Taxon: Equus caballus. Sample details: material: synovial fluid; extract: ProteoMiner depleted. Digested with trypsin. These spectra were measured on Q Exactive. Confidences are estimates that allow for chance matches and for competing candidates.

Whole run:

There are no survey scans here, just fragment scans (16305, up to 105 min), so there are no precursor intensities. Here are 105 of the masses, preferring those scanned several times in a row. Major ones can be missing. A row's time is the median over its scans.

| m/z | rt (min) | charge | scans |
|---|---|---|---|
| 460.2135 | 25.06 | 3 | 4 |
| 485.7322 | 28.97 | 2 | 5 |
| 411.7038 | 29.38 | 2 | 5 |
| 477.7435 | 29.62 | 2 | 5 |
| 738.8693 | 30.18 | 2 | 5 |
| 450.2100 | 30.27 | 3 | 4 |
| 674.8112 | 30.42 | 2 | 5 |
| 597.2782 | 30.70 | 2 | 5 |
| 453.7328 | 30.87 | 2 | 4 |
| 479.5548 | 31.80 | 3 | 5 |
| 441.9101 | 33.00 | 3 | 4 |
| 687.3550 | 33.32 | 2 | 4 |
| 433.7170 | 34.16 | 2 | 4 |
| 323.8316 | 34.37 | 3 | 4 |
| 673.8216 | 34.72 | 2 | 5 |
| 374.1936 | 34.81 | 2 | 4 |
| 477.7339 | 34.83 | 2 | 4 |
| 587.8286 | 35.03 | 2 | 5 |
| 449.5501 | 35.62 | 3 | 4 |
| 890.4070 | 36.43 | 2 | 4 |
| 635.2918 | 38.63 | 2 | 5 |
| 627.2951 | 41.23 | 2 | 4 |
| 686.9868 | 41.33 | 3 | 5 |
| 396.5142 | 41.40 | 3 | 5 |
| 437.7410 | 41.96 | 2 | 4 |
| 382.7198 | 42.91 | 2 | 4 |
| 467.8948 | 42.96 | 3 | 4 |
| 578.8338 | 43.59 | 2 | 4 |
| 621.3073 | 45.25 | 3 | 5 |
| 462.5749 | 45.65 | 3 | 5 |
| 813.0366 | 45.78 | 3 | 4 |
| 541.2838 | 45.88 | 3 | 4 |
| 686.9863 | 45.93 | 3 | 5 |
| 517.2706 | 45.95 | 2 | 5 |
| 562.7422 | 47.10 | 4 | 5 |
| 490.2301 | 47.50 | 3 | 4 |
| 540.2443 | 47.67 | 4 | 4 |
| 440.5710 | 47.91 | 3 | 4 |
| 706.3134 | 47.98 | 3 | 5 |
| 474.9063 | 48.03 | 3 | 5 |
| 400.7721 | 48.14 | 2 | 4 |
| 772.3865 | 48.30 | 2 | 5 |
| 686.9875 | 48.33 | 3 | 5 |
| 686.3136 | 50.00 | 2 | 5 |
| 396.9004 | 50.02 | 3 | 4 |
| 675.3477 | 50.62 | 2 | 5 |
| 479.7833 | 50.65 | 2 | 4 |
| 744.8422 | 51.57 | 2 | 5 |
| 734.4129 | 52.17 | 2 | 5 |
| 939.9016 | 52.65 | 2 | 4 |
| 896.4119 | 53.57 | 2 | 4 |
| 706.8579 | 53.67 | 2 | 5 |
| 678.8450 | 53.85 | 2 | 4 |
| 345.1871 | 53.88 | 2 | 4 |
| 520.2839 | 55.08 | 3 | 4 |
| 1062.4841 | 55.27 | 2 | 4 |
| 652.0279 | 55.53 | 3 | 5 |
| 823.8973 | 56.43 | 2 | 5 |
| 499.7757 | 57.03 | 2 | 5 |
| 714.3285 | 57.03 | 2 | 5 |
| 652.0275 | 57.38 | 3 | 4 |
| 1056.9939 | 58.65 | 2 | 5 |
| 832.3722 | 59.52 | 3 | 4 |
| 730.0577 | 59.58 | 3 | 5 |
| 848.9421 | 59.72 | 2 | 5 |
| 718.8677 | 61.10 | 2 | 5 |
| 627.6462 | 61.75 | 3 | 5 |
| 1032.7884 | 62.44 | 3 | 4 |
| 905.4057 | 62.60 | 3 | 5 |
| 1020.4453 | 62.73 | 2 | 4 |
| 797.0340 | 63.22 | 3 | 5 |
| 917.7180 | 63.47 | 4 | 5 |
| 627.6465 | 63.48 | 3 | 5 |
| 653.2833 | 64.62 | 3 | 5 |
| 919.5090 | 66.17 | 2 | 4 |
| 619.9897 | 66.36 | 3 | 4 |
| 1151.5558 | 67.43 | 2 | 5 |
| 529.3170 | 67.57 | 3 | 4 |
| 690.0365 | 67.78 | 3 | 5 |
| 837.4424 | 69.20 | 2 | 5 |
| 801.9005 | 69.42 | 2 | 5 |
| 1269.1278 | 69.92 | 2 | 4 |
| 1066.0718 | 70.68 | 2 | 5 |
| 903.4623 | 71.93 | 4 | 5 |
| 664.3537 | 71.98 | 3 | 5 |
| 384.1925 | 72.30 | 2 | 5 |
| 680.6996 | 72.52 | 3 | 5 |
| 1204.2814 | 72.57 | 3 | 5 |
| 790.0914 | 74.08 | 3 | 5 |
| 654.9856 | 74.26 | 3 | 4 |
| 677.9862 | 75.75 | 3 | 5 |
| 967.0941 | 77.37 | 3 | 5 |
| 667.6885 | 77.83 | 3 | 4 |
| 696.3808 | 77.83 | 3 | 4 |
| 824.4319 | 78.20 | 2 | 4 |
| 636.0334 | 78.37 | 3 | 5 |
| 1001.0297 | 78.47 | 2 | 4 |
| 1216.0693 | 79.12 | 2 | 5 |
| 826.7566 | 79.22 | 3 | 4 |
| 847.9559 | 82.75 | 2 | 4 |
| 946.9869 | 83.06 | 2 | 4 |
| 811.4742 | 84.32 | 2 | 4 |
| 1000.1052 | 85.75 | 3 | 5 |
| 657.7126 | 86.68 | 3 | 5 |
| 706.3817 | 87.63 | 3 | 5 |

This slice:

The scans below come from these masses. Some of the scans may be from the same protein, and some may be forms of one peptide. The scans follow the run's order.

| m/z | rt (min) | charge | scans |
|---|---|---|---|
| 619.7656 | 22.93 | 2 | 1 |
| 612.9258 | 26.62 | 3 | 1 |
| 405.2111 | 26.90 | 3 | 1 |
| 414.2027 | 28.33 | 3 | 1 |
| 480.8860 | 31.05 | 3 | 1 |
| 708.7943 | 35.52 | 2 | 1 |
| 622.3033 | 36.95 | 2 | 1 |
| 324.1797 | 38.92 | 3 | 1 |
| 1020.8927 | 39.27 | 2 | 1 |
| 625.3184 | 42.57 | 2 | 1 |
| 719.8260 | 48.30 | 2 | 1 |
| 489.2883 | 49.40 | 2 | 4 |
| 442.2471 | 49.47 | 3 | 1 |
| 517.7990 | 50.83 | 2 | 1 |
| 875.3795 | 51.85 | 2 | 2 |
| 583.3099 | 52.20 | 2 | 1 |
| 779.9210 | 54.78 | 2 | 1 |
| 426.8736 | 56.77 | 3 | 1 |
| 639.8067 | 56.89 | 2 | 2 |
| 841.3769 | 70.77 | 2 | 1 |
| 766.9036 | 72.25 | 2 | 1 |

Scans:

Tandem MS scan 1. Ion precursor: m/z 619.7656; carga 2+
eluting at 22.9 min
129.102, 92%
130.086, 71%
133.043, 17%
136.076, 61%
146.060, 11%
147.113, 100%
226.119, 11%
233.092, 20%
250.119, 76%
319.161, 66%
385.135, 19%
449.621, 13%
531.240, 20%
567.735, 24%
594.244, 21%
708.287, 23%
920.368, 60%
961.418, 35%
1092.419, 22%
Sequences that fit:
1) NYC[Carbamidomethyl]RNPDGDK: very strong
Source protein: Plasminogen (PLG, A0A9L0SQ87)
Peak assignments: y1-H2O = 129.102, y1-NH3 = 130.086, imm C(cam) = 133.043, imm Y = 136.076, y1 = 147.113, a2 = 250.119, y3 = 319.161, int. PDGD = 385.135, y5 = 531.240, b4 = 594.244, b5 = 708.287, b7 = 920.368, y8 = 961.418, b9 = 1092.419

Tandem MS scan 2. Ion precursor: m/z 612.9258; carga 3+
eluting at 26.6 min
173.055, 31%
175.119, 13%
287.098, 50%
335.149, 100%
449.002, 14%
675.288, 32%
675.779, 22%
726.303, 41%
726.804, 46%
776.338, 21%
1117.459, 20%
Sequences that fit:
1) DGNVTC[Carbamidomethyl]ERETPGADC[Carbamidomethyl]R: very strong
Source protein: Fascin (FSCN1, A0A3Q2LLZ6)
Peak assignments: b2 = 173.055, y1 = 175.119, b3 = 287.098, y2 = 335.149, y6 = 675.288, y11++ = 675.779, y12++ = 726.303, y12++ 13C = 726.804, y7 = 776.338

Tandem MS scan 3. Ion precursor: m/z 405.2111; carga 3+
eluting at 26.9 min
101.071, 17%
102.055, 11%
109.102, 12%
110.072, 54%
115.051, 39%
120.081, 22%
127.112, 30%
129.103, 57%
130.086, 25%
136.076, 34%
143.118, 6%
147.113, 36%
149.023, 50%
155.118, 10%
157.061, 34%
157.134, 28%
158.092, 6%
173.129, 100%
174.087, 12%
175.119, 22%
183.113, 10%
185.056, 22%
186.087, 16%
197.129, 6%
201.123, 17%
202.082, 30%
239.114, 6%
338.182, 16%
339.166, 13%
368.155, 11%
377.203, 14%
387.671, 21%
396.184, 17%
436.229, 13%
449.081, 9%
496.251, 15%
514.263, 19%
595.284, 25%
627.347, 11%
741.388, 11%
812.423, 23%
Sequences that fit:
1) SNTVANLHTEK: very strong
Source protein: Apolipoprotein B (APOB, A0A3Q2HRX3)
Peak assignments: imm E = 102.055, imm H = 110.072, y1-H2O = 129.103, y1-NH3 = 130.086, y1 = 147.113, a2 = 174.087, b2-NH3 = 185.056, b2 = 202.082, int. HTE = 368.155, y3 = 377.203, int. ANLH = 436.229, y4-H2O = 496.251, y4 = 514.263, y5 = 627.347, y6 = 741.388, y7 = 812.423

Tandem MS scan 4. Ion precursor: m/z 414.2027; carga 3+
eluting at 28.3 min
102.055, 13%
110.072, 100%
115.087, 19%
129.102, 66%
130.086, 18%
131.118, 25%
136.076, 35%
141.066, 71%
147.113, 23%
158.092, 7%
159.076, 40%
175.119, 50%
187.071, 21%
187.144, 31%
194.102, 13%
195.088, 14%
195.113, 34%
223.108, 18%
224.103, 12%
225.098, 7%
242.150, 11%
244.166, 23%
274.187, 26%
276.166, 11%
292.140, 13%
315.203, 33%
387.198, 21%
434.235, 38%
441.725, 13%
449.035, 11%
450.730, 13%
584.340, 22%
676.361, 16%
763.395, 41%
Sequences that fit:
1) ADPGHSEISATR: very strong
Source protein: Chordin like 2 (CHRDL2, A0A3Q2I865)
Peak assignments: imm E = 102.055, imm H = 110.072, y1-NH3 = 158.092, a2 = 159.076, y1 = 175.119, b2 = 187.071, y2 = 276.166, int. PGH = 292.140, y4 = 434.235, y8-H2O++ = 441.725, y8++ = 450.730, y6 = 676.361, y7 = 763.395

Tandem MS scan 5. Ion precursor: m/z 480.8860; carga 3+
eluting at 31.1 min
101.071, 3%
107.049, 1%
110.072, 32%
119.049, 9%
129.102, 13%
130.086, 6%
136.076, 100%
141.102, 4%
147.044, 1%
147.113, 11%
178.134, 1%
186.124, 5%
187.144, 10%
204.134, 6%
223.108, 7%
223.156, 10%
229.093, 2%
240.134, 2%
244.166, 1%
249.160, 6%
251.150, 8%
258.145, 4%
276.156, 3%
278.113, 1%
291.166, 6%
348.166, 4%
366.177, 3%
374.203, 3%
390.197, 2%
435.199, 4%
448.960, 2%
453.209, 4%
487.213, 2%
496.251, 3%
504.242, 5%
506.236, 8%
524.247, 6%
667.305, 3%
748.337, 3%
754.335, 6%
Sequences that fit:
1) HIDSAYSYNNEK: very strong
Source protein: Aldo-keto reductase family 1 member C23-like protein (PGFS, Q6W8P9)
Peak assignments: imm H = 110.072, y1-H2O = 129.102, y1-NH3 = 130.086, imm Y = 136.076, y1 = 147.113, a2 = 223.156, int. NN = 229.093, b2 = 251.150, y2-H2O = 258.145, y2 = 276.156, int. YN = 278.113, b3-H2O = 348.166, b3 = 366.177, y3 = 390.197, b4-H2O = 435.199, b4 = 453.209, y4-NH3 = 487.213, a5 = 496.251, y4 = 504.242, b5-H2O = 506.236, b5 = 524.247, y5 = 667.305, y6 = 754.335

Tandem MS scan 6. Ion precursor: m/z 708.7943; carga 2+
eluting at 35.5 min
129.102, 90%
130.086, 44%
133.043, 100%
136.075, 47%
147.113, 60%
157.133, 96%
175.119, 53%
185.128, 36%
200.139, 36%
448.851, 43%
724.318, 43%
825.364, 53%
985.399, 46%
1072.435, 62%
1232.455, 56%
Sequences that fit:
1) AIC[Carbamidomethyl]SC[Carbamidomethyl]TC[Carbamidomethyl]FGGQR: very strong
Source protein: Fibronectin (FN1, Q28377)
Peak assignments: imm C(cam) = 133.043, a2 = 157.133, y1 = 175.119, b2 = 185.128, y6 = 724.318, y7 = 825.364, y8 = 985.399, y9 = 1072.435, y10 = 1232.455

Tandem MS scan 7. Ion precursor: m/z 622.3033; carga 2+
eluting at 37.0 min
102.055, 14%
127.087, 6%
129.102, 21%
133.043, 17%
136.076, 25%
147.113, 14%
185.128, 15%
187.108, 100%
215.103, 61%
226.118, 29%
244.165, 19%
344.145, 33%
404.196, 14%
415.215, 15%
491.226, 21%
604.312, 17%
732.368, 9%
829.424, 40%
Sequences that fit:
1) DVEAPQISC[Carbamidomethyl]PK: very strong
Source protein: Sushi, von Willebrand factor type A, EGF and pentraxin domain-containing protein 1 (SVEP1, F6Z058)
Peak assignments: imm E = 102.055, y1-H2O = 129.102, imm C(cam) = 133.043, y1 = 147.113, a2 = 187.108, b2 = 215.103, int. PQ = 226.118, y2 = 244.165, b3 = 344.145, y3 = 404.196, y7++ = 415.215, y4 = 491.226, y5 = 604.312, y6 = 732.368, y7 = 829.424

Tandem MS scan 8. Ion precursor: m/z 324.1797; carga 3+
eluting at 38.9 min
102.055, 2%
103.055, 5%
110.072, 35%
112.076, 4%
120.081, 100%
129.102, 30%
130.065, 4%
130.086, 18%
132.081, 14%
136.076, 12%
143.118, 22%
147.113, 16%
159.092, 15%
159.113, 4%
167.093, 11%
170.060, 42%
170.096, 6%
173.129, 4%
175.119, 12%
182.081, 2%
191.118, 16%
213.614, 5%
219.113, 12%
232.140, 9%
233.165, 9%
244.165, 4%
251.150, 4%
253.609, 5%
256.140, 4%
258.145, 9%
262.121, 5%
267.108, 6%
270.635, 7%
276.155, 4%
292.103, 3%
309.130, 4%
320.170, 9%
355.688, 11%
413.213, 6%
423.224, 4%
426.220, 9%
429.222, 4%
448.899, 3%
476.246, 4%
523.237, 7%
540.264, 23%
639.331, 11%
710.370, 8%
Sequences that fit:
1) IFAVNH[Carbamidomethyl]GR: strong
Source protein: Fibronectin (FN1, Q28377)
Peak assignments: imm H = 110.072, imm F = 120.081, y1 = 175.119, int. FA-CO = 191.118, y3++ = 213.614, int. FA = 219.113, y2 = 232.140, a2 = 233.165, y4-NH3++ = 262.121, y4++ = 270.635, int. NH[Carbamidomethyl] = 309.130, y5++ = 320.170, y6++ = 355.688, y3 = 426.220, y7++ = 429.222, y4-NH3 = 523.237, y4 = 540.264, y5 = 639.331, y6 = 710.370

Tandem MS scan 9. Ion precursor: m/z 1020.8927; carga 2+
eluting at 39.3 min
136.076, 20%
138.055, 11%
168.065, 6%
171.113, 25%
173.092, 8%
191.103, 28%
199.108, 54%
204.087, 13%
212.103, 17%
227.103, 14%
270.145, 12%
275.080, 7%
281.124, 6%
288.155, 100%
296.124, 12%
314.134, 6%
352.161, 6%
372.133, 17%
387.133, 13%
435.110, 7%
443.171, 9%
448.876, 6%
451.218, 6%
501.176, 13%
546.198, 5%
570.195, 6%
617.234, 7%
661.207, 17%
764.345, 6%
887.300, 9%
Sequences that fit:
1) SSPNC[Carbamidomethyl]APEC[Carbamidomethyl]NC[Carbamidomethyl]PESYPTA: strong
Source protein: Lumican (LUM, A0A9L0T021)
Peak assignments: imm Y = 136.076, int. PT-CO = 171.113, y2-H2O = 173.092, y2 = 191.103, int. PT = 199.108, int. PN = 212.103, int. PE = 227.103, y3-H2O = 270.145, int. NC[Carbamidomethyl] = 275.080, y3 = 288.155, int. PES-H2O = 296.124, int. PES = 314.134, int. PNC[Carbamidomethyl] = 372.133, int. PEC[Carbamidomethyl] = 387.133, int. C[Carbamidomethyl]NC[Carbamidomethyl] = 435.110, int. PNC[Carbamidomethyl]A = 443.171, y4 = 451.218, int. PEC[Carbamidomethyl]N = 501.176, b5 = 546.198, b6 = 617.234, int. PEC[Carbamidomethyl]NC[Carbamidomethyl] = 661.207, y7 = 764.345

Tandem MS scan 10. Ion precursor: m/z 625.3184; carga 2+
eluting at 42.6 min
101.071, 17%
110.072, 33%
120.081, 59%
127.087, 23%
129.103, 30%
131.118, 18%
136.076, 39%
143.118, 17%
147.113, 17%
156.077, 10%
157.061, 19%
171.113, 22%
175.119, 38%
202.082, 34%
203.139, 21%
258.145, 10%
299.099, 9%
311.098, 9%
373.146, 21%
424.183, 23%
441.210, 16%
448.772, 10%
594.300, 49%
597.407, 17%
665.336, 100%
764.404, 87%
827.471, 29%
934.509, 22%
Sequences that fit:
1) SNNGLVAGFQSR: very strong
Source protein: Dermatopontin (DPT, A0A9L0S8Y9)
Peak assignments: imm Q = 101.071, imm F = 120.081, int. GL-CO = 143.118, int. GL = 171.113, y1 = 175.119, b2 = 202.082, b3-NH3 = 299.099, b4 = 373.146, y5 = 594.300, y6 = 665.336, y7 = 764.404, y9 = 934.509

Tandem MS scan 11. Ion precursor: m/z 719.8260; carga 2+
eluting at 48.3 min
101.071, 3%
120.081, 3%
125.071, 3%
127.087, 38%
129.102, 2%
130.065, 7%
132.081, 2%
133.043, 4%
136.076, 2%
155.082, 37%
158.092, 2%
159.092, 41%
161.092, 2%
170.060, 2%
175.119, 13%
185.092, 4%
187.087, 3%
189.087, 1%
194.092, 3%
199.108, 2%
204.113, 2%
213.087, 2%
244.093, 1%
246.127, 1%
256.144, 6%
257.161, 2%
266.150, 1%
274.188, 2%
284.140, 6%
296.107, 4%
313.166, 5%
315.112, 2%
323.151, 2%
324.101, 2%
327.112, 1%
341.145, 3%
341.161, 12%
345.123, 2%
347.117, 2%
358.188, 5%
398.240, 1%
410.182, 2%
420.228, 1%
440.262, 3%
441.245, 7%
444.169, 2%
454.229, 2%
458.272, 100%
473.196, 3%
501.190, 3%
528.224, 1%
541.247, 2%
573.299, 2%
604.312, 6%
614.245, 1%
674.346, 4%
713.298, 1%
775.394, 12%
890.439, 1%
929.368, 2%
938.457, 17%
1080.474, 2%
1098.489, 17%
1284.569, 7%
Sequences that fit:
1) GPWC[Carbamidomethyl]YTTDPSVR: very strong
Source protein: Plasminogen (PLG, A0A9L0SQ87)
Peak assignments: a2 = 127.087, imm C(cam) = 133.043, imm Y = 136.076, b2 = 155.082, y1-NH3 = 158.092, imm W = 159.092, y1 = 175.119, int. PS = 185.092, int. DP = 213.087, int. PW-CO = 256.144, y2-NH3 = 257.161, y2 = 274.188, int. PW = 284.140, int. C[Carbamidomethyl]Y-CO = 296.107, a3 = 313.166, b3-H2O = 323.151, int. C[Carbamidomethyl]Y = 324.101, b3 = 341.161, int. WC[Carbamidomethyl] = 347.117, y4-H2O = 440.262, y4-NH3 = 441.245, int. PWC[Carbamidomethyl] = 444.169, y4 = 458.272, a4 = 473.196, b4 = 501.190, y5 = 573.299, y6 = 674.346, y7 = 775.394, y8 = 938.457, y9-H2O = 1080.474, y9 = 1098.489, y10 = 1284.569

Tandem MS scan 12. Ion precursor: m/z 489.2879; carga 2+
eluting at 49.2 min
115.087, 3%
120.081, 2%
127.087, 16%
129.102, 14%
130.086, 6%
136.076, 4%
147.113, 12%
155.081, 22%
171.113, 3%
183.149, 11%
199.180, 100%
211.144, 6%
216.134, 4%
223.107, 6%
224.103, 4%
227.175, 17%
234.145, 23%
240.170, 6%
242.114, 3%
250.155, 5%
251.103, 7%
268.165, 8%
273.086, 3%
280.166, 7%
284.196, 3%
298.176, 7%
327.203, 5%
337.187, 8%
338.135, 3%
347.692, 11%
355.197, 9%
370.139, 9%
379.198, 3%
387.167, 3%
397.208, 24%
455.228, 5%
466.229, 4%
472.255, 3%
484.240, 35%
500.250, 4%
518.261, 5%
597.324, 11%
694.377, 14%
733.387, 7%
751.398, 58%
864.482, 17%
Sequences that fit:
1) ILGPLSYSK: very strong
Source protein: Lumican (LUM, A0A9L0T021)
Peak assignments: int. GP-CO = 127.087, y1-H2O = 129.102, y1-NH3 = 130.086, imm Y = 136.076, y1 = 147.113, int. GP = 155.081, int. LG = 171.113, int. PL-CO = 183.149, a2 = 199.180, int. PL = 211.144, y2-H2O = 216.134, int. SY-CO = 223.107, b2 = 227.175, y2 = 234.145, int. SY = 251.103, int. LGP = 268.165, int. PLS-H2O = 280.166, b3 = 284.196, int. PLS = 298.176, int. SYS = 338.135, y6++ = 347.692, int. GPLS = 355.197, y3-H2O = 379.198, y3 = 397.208, y4-H2O = 466.229, y4 = 484.240, y5 = 597.324, y6 = 694.377, y7-H2O = 733.387, y7 = 751.398, y8 = 864.482

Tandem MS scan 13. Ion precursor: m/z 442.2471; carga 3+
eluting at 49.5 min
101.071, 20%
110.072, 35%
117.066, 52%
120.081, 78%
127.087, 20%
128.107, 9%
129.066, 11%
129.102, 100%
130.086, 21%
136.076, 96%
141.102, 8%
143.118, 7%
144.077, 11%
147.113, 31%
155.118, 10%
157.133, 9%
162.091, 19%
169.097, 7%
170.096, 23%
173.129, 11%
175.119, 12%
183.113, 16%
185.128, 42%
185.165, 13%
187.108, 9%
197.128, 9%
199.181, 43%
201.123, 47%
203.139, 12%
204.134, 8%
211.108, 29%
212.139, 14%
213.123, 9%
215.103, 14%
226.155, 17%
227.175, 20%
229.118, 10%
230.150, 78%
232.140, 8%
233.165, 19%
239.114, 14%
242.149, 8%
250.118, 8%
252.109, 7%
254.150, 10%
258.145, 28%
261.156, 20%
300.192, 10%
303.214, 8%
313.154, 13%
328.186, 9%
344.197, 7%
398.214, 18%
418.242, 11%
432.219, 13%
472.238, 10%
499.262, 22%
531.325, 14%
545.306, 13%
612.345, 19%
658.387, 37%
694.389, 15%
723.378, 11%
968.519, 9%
Sequences that fit:
1) [Carbamidomethyl]-SLVDLQLTHNK: very weak
2) SLVD[Carbamidomethyl]LQLTHNK: very weak
These differ only in where the modification sits.
Source protein: Lumican (LUM, A0A9L0T021), if the peptide is right
Peak assignments for the first candidate: imm Q = 101.071, imm H = 110.072, a1 = 117.066, y1-H2O = 129.102, y1-NH3 = 130.086, y1 = 147.113, a2 = 230.150, b2 = 258.145, y2 = 261.156, int. LVD = 328.186, y3 = 398.214, y7-H2O++ = 418.242, b4 = 472.238, y4 = 499.262, y5 = 612.345, y6-NH3 = 723.378, y8 = 968.519

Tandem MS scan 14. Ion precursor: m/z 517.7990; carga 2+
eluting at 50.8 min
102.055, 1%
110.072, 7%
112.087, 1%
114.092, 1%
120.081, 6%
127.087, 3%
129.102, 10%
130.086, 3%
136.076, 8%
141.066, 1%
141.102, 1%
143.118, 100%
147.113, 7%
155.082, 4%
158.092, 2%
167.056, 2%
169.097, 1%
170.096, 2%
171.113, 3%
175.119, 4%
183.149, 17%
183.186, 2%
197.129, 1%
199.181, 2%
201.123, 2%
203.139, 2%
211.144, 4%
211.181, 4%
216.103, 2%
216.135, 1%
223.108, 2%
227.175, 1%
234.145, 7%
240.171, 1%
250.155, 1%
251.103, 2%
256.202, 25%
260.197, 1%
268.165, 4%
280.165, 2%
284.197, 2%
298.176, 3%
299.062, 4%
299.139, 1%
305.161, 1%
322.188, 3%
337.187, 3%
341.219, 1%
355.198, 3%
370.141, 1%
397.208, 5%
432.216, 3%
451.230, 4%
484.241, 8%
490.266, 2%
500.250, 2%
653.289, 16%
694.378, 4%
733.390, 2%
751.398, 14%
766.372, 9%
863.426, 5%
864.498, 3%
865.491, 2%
Relative to scan 12, the neutral mass is about 57.02 Da heavier. Recurring here: scan 12's y1, y2, y3, y4, y6 and y7. Shifted by that mass: that scan's b2 to 284.197, b3 to 341.219.
Sequences that fit:
1) [Carbamidomethyl]-ILGPLSYSK: strong
Source protein: Lumican (LUM, A0A9L0T021)
Peak assignments: int. GP-CO = 127.087, y1-H2O = 129.102, y1-NH3 = 130.086, imm Y = 136.076, a1 = 143.118, y1 = 147.113, int. GP = 155.082, b1 = 171.113, int. PL-CO = 183.149, int. LS = 201.123, int. PL = 211.144, y2-H2O = 216.135, int. SY-CO = 223.108, y2 = 234.145, int. SY = 251.103, a2 = 256.202, int. LGP = 268.165, int. PLS-H2O = 280.165, b2 = 284.197, int. PLS = 298.176, b3 = 341.219, int. GPLS = 355.198, y3 = 397.208, y4 = 484.241, y6 = 694.378, y7-H2O = 733.390, y7 = 751.398

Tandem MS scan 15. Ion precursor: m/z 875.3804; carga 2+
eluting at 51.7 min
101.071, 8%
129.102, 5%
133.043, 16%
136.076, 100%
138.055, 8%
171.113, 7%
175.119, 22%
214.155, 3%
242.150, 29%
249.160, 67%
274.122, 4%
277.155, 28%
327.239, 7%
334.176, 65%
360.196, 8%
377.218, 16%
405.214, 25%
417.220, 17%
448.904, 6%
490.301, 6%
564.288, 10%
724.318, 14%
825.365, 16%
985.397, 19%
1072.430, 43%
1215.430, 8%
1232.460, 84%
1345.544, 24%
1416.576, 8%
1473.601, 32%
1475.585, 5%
Sequences that fit: unknown

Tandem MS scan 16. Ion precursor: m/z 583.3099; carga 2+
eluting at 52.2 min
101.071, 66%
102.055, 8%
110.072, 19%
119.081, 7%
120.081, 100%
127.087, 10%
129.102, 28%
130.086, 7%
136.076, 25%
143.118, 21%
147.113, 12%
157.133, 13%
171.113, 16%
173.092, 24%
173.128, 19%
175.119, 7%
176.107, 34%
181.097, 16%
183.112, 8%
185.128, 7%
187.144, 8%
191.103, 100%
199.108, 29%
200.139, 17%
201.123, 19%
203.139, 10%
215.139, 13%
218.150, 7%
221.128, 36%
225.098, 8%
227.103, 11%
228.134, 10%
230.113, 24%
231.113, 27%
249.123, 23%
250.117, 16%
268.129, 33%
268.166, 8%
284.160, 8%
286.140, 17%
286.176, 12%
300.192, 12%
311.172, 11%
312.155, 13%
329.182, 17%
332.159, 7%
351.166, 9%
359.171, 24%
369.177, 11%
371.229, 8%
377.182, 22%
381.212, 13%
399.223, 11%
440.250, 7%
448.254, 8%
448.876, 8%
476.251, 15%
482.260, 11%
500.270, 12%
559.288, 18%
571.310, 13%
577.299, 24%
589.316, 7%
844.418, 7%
Sequences that fit:
1) FTQVTPTSLTA: very strong
Source protein: Fibronectin (FN1, Q28377)
Peak assignments: imm Q = 101.071, imm F = 120.081, y2-H2O = 173.092, y2 = 191.103, a2 = 221.128, b2-H2O = 231.113, b2 = 249.123, int. PTS-H2O = 268.129, int. PTS = 286.140, y3-H2O = 286.176, int. TQV-H2O = 311.172, int. TQV = 329.182, b3-H2O = 359.171, b3 = 377.182, int. VTPT = 399.223, a4 = 448.254, b4 = 476.251, int. PTSLT = 500.270, b5-H2O = 559.288, y6-H2O = 571.310, b5 = 577.299, y6 = 589.316, b8-H2O = 844.418

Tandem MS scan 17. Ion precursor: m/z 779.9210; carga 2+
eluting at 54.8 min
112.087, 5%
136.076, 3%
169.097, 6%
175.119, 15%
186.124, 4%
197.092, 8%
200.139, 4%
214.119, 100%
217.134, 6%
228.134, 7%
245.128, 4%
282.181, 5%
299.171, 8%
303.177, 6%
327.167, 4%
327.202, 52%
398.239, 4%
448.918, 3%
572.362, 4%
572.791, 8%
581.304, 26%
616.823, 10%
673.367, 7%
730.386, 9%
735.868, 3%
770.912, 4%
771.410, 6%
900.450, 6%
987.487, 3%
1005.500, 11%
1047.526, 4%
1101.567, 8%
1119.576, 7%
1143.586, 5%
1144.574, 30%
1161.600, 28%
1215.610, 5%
Sequences that fit:
1) VNLAPFSEELRQR: very strong
Source protein: Apolipoprotein A-I (APOA1, A0A9L0RR06)
Peak assignments: imm R-NH3 = 112.087, int. AP = 169.097, y1 = 175.119, a2 = 186.124, b2-NH3 = 197.092, int. NL-CO = 200.139, b2 = 214.119, int. PF-CO = 217.134, int. NL = 228.134, int. PF = 245.128, int. LAP = 282.181, int. NLA = 299.171, y2 = 303.177, b3 = 327.202, b4 = 398.239, y4 = 572.362, y9-NH3++ = 572.791, y9++ = 581.304, y10++ = 616.823, y11++ = 673.367, y12++ = 730.386, p-H2O++ = 770.912, p-NH3++ = 771.410, y7-NH3 = 900.450, y8-NH3 = 1047.526, y9-H2O = 1143.586, y9-NH3 = 1144.574, y9 = 1161.600, y10-NH3 = 1215.610

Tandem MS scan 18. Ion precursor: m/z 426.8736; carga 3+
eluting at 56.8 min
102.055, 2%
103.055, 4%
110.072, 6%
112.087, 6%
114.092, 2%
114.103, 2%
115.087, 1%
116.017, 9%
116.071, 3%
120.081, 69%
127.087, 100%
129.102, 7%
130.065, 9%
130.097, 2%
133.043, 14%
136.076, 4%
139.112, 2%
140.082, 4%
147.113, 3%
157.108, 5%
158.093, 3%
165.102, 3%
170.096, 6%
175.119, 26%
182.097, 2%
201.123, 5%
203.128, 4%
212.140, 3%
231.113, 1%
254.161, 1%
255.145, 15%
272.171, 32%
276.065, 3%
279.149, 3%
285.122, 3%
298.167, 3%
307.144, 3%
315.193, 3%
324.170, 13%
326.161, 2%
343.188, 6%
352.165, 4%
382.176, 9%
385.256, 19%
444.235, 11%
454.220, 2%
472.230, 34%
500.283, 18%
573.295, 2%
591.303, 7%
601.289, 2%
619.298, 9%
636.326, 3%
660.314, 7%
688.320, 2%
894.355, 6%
Sequences that fit:
1) RWEFC[Carbamidomethyl]DIPR: very strong
Source protein: Plasminogen (PLG, A0A9L0SQ87)
Peak assignments: imm E = 102.055, imm R-NH3 = 112.087, imm F = 120.081, imm C(cam) = 133.043, y1-H2O = 157.108, y1-NH3 = 158.093, y1 = 175.119, y2-H2O = 254.161, y2-NH3 = 255.145, y2 = 272.171, int. C[Carbamidomethyl]D = 276.065, a2 = 315.193, b2-NH3 = 326.161, b2 = 343.188, y3 = 385.256, a3 = 444.235, b3-H2O = 454.220, b3 = 472.230, y4 = 500.283, a4 = 591.303, b4-H2O = 601.289, b4 = 619.298, y5 = 660.314, b6 = 894.355

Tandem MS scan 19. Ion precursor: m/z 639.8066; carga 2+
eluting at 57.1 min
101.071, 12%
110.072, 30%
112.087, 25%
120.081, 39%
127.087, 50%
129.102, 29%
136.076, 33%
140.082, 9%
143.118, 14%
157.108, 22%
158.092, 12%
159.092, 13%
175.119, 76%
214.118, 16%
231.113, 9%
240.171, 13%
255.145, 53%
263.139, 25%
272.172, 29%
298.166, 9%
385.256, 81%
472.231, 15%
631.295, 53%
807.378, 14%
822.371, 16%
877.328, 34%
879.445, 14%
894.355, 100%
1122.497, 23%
Same neutral mass as scan 18, at another charge and at about the same time. The peaks in common include that scan's b3, b6, y1, y2 and y3.
Sequences that fit:
1) RWEFC[Carbamidomethyl]DIPR: very strong
Source protein: Plasminogen (PLG, A0A9L0SQ87)
Peak assignments: imm R-NH3 = 112.087, imm F = 120.081, y1-H2O = 157.108, y1-NH3 = 158.092, imm W = 159.092, y1 = 175.119, y2-NH3 = 255.145, y2 = 272.172, y3 = 385.256, b3 = 472.231, p-NH3++ = 631.295, y6 = 807.378, b6-NH3 = 877.328, b6 = 894.355, y8 = 1122.497

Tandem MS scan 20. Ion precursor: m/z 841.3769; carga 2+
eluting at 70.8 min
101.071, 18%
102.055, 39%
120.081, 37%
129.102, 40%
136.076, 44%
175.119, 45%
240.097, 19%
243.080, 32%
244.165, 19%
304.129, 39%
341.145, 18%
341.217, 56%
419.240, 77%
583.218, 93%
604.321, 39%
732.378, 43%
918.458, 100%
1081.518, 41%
Sequences that fit:
1) [Gln->pyro-Glu]-QMEQTYWQANPFR: very strong
Source protein: Cartilage oligomeric matrix protein (COMP, F6U3D3)
Peak assignments: imm Q = 101.071, imm E = 102.055, imm F = 120.081, imm Y = 136.076, y1 = 175.119, b2 = 243.080, y3 = 419.240, b5-H2O = 583.218, y5 = 604.321, y6 = 732.378, y7 = 918.458, y8 = 1081.518

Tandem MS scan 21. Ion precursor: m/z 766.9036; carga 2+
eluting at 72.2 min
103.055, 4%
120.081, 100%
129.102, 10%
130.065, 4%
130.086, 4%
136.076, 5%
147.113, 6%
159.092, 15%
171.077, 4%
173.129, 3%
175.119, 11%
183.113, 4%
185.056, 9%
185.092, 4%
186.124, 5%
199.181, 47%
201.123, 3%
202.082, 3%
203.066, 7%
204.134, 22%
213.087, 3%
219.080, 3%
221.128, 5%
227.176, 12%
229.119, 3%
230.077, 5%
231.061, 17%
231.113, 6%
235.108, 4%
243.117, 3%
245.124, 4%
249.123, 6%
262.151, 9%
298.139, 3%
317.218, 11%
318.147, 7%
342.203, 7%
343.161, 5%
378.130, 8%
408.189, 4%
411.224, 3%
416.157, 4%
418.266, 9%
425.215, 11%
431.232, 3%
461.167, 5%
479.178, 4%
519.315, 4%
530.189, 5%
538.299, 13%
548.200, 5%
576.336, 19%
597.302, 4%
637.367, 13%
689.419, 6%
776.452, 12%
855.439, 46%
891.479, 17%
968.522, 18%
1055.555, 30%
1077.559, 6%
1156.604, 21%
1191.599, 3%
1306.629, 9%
Sequences that fit:
1) LLDNWDSLGTTLGK: very strong
Source protein: Apolipoprotein A-I (APOA1, A0A9L0RR06)
Peak assignments: y1-H2O = 129.102, y1-NH3 = 130.086, y1 = 147.113, imm W = 159.092, y2-H2O = 186.124, a2 = 199.181, y2 = 204.134, b2 = 227.176, y3 = 317.218, b3 = 342.203, int. LDN = 343.161, int. DNW = 416.157, y4 = 418.266, y5 = 519.315, y6 = 576.336, y7 = 689.419, y8 = 776.452, y9 = 891.479, y10 = 1077.559, y11 = 1191.599, y12 = 1306.629
Probable co-eluting peptide: DDFTSLSMVLYSR (2+), giving y1 = 175.119, b2 = 231.061, y2 = 262.151, b3 = 378.130, y3 = 425.215, b4 = 479.178, y4 = 538.299, y5 = 637.367, y7 = 855.439, y8 = 968.522, y9 = 1055.555, y10 = 1156.604

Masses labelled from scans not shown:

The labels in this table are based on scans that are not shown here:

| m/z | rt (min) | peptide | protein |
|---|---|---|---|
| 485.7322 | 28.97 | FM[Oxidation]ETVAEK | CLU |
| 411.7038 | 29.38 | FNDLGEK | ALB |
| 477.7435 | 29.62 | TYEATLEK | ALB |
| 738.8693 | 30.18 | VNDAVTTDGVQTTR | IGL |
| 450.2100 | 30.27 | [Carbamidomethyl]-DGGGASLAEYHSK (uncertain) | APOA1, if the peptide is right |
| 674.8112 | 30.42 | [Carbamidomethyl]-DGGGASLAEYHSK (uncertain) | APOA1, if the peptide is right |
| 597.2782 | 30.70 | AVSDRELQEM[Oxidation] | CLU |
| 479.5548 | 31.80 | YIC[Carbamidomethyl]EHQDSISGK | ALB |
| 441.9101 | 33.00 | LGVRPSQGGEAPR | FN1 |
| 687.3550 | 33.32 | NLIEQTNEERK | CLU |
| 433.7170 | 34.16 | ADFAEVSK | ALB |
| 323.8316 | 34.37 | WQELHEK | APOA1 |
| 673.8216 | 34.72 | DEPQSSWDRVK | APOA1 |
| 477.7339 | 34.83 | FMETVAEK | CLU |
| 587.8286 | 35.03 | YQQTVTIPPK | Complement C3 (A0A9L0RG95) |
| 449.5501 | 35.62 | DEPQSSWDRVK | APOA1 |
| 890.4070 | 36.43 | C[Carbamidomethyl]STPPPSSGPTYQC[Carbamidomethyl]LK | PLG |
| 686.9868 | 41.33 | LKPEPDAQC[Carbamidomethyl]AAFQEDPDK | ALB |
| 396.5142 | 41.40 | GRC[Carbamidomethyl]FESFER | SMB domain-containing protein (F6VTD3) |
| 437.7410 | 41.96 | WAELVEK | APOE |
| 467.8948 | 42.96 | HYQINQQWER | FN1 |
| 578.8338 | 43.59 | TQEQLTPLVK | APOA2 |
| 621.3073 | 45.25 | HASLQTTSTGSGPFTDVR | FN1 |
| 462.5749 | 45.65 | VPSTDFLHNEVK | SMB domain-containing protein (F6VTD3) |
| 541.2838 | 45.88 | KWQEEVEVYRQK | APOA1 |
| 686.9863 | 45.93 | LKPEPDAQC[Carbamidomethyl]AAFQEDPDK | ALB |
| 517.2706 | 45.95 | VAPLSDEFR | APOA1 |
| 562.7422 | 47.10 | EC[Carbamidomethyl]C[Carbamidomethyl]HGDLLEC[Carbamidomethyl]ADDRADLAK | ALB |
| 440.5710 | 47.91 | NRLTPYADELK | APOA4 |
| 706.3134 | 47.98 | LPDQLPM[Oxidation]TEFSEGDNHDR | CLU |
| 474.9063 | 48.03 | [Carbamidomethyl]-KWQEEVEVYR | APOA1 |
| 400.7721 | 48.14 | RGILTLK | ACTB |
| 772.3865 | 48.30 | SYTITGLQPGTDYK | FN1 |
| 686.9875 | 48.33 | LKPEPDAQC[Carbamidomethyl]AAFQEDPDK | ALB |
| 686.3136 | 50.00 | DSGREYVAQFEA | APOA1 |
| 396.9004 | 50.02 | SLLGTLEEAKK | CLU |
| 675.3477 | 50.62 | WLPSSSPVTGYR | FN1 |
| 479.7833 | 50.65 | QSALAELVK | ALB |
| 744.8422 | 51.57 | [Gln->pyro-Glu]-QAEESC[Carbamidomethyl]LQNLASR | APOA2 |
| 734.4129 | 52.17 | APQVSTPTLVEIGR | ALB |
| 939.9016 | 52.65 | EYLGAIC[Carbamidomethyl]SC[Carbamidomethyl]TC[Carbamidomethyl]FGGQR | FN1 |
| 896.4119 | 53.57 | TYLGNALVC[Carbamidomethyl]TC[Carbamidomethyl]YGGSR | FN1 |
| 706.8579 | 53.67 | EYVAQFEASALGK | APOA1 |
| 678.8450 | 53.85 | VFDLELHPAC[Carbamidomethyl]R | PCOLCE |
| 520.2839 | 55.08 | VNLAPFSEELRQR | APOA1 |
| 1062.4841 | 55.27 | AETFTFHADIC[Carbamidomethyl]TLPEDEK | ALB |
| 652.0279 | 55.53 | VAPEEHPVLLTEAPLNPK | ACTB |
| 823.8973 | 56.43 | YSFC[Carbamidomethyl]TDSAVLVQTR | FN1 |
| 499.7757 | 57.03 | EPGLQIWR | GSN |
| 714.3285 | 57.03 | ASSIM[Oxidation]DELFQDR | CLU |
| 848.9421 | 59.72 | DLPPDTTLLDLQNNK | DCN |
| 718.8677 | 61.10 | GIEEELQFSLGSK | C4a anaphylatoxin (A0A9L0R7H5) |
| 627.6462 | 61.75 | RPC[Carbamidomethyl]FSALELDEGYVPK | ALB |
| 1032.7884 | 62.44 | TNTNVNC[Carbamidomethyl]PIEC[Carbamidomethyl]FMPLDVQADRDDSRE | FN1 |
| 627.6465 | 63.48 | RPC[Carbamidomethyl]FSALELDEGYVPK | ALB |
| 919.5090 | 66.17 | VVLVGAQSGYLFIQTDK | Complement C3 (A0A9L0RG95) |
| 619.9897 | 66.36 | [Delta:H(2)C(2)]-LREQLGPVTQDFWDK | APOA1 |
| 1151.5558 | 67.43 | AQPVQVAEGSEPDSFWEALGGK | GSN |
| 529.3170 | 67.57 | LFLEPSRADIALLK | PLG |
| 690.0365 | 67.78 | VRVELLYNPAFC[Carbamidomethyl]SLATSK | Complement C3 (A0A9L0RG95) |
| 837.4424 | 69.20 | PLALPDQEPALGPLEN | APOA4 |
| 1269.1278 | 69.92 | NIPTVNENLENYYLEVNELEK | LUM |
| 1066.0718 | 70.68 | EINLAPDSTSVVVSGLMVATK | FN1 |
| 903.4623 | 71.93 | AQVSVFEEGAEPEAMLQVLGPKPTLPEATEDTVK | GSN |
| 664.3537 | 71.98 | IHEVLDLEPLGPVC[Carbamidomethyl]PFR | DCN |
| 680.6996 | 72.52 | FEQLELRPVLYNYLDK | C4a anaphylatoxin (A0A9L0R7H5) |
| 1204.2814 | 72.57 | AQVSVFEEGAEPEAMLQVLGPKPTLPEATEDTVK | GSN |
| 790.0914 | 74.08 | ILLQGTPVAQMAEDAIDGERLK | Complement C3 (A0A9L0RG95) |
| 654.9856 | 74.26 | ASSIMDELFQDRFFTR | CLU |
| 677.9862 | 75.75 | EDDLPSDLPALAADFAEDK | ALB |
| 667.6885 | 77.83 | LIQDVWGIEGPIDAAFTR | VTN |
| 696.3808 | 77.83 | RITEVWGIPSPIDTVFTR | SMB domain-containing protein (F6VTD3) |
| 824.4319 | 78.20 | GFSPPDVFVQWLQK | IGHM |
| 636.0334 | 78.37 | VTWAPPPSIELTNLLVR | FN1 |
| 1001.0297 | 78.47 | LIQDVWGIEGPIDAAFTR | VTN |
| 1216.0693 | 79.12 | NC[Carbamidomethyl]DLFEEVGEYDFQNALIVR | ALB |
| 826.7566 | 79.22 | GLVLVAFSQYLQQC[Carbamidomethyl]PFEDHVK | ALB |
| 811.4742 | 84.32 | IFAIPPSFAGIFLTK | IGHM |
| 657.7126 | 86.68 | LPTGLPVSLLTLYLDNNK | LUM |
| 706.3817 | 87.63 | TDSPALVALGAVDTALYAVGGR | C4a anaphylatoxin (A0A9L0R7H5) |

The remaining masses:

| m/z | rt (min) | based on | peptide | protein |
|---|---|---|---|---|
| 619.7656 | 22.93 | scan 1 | NYC[Carbamidomethyl]RNPDGDK | PLG |
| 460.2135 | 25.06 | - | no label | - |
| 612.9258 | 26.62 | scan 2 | DGNVTC[Carbamidomethyl]ERETPGADC[Carbamidomethyl]R | FSCN1 |
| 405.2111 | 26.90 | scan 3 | SNTVANLHTEK | APOB |
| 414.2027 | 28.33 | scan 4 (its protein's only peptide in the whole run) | ADPGHSEISATR | CHRDL2 (rests on one peptide) |
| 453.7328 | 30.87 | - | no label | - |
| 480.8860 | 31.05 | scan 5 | HIDSAYSYNNEK | PGFS |
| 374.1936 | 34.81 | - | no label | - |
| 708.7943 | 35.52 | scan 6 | AIC[Carbamidomethyl]SC[Carbamidomethyl]TC[Carbamidomethyl]FGGQR | FN1 |
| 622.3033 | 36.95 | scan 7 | DVEAPQISC[Carbamidomethyl]PK | SVEP1 |
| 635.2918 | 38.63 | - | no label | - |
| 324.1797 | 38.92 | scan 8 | IFAVNH[Carbamidomethyl]GR | FN1 |
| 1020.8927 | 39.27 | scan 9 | SSPNC[Carbamidomethyl]APEC[Carbamidomethyl]NC[Carbamidomethyl]PESYPTA | LUM |
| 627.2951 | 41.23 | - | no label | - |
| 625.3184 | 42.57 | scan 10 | SNNGLVAGFQSR | DPT |
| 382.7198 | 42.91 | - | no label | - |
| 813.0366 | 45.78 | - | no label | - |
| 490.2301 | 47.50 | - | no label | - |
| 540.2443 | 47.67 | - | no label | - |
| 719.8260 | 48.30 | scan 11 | GPWC[Carbamidomethyl]YTTDPSVR | PLG |
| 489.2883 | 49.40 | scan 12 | ILGPLSYSK | LUM |
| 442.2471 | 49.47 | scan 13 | [Carbamidomethyl]-SLVDLQLTHNK (only a guess) | LUM, if the peptide is right |
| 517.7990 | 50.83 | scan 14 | [Carbamidomethyl]-ILGPLSYSK | LUM |
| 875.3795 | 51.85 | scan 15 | no label | - |
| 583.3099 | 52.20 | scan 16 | FTQVTPTSLTA | FN1 |
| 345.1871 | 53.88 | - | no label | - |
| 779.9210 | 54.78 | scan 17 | VNLAPFSEELRQR | APOA1 |
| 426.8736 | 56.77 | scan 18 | RWEFC[Carbamidomethyl]DIPR | PLG |
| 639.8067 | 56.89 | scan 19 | RWEFC[Carbamidomethyl]DIPR | PLG |
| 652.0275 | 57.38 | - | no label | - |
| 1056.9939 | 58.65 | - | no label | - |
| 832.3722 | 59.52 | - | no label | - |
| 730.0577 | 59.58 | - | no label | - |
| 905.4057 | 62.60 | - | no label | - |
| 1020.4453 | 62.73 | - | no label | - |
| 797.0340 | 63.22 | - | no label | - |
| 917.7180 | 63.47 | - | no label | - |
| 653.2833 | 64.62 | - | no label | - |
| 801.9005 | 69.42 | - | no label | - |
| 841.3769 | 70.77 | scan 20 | [Gln->pyro-Glu]-QMEQTYWQANPFR | COMP |
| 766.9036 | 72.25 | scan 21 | LLDNWDSLGTTLGK | APOA1 |
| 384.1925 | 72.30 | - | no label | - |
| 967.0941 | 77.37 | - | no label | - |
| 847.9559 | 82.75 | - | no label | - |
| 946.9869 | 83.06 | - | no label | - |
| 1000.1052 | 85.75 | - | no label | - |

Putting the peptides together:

- Scans 1, 11, 18 and 19: 3 peptides of Plasminogen (PLG, A0A9L0SQ87). These scans cover residues 320-328 and 491-512 of its 878 residues.
- Scans 6, 8 and 16: 3 peptides of Fibronectin (FN1, Q28377). These scans cover residues 977-984, 1821-1831 and 2406-2417 of its 2477 residues.
- Scans 9, 12 and 14: 2 peptides of Lumican (LUM, A0A9L0T021). These scans cover residues 49-66 and 313-321 of its 354 residues. Scan 13 may belong here too.
- Scans 17 and 21: 2 peptides of Apolipoprotein A-I (APOA1, A0A9L0RR06). These scans cover residues 69-82 and 169-181 of its 251 residues.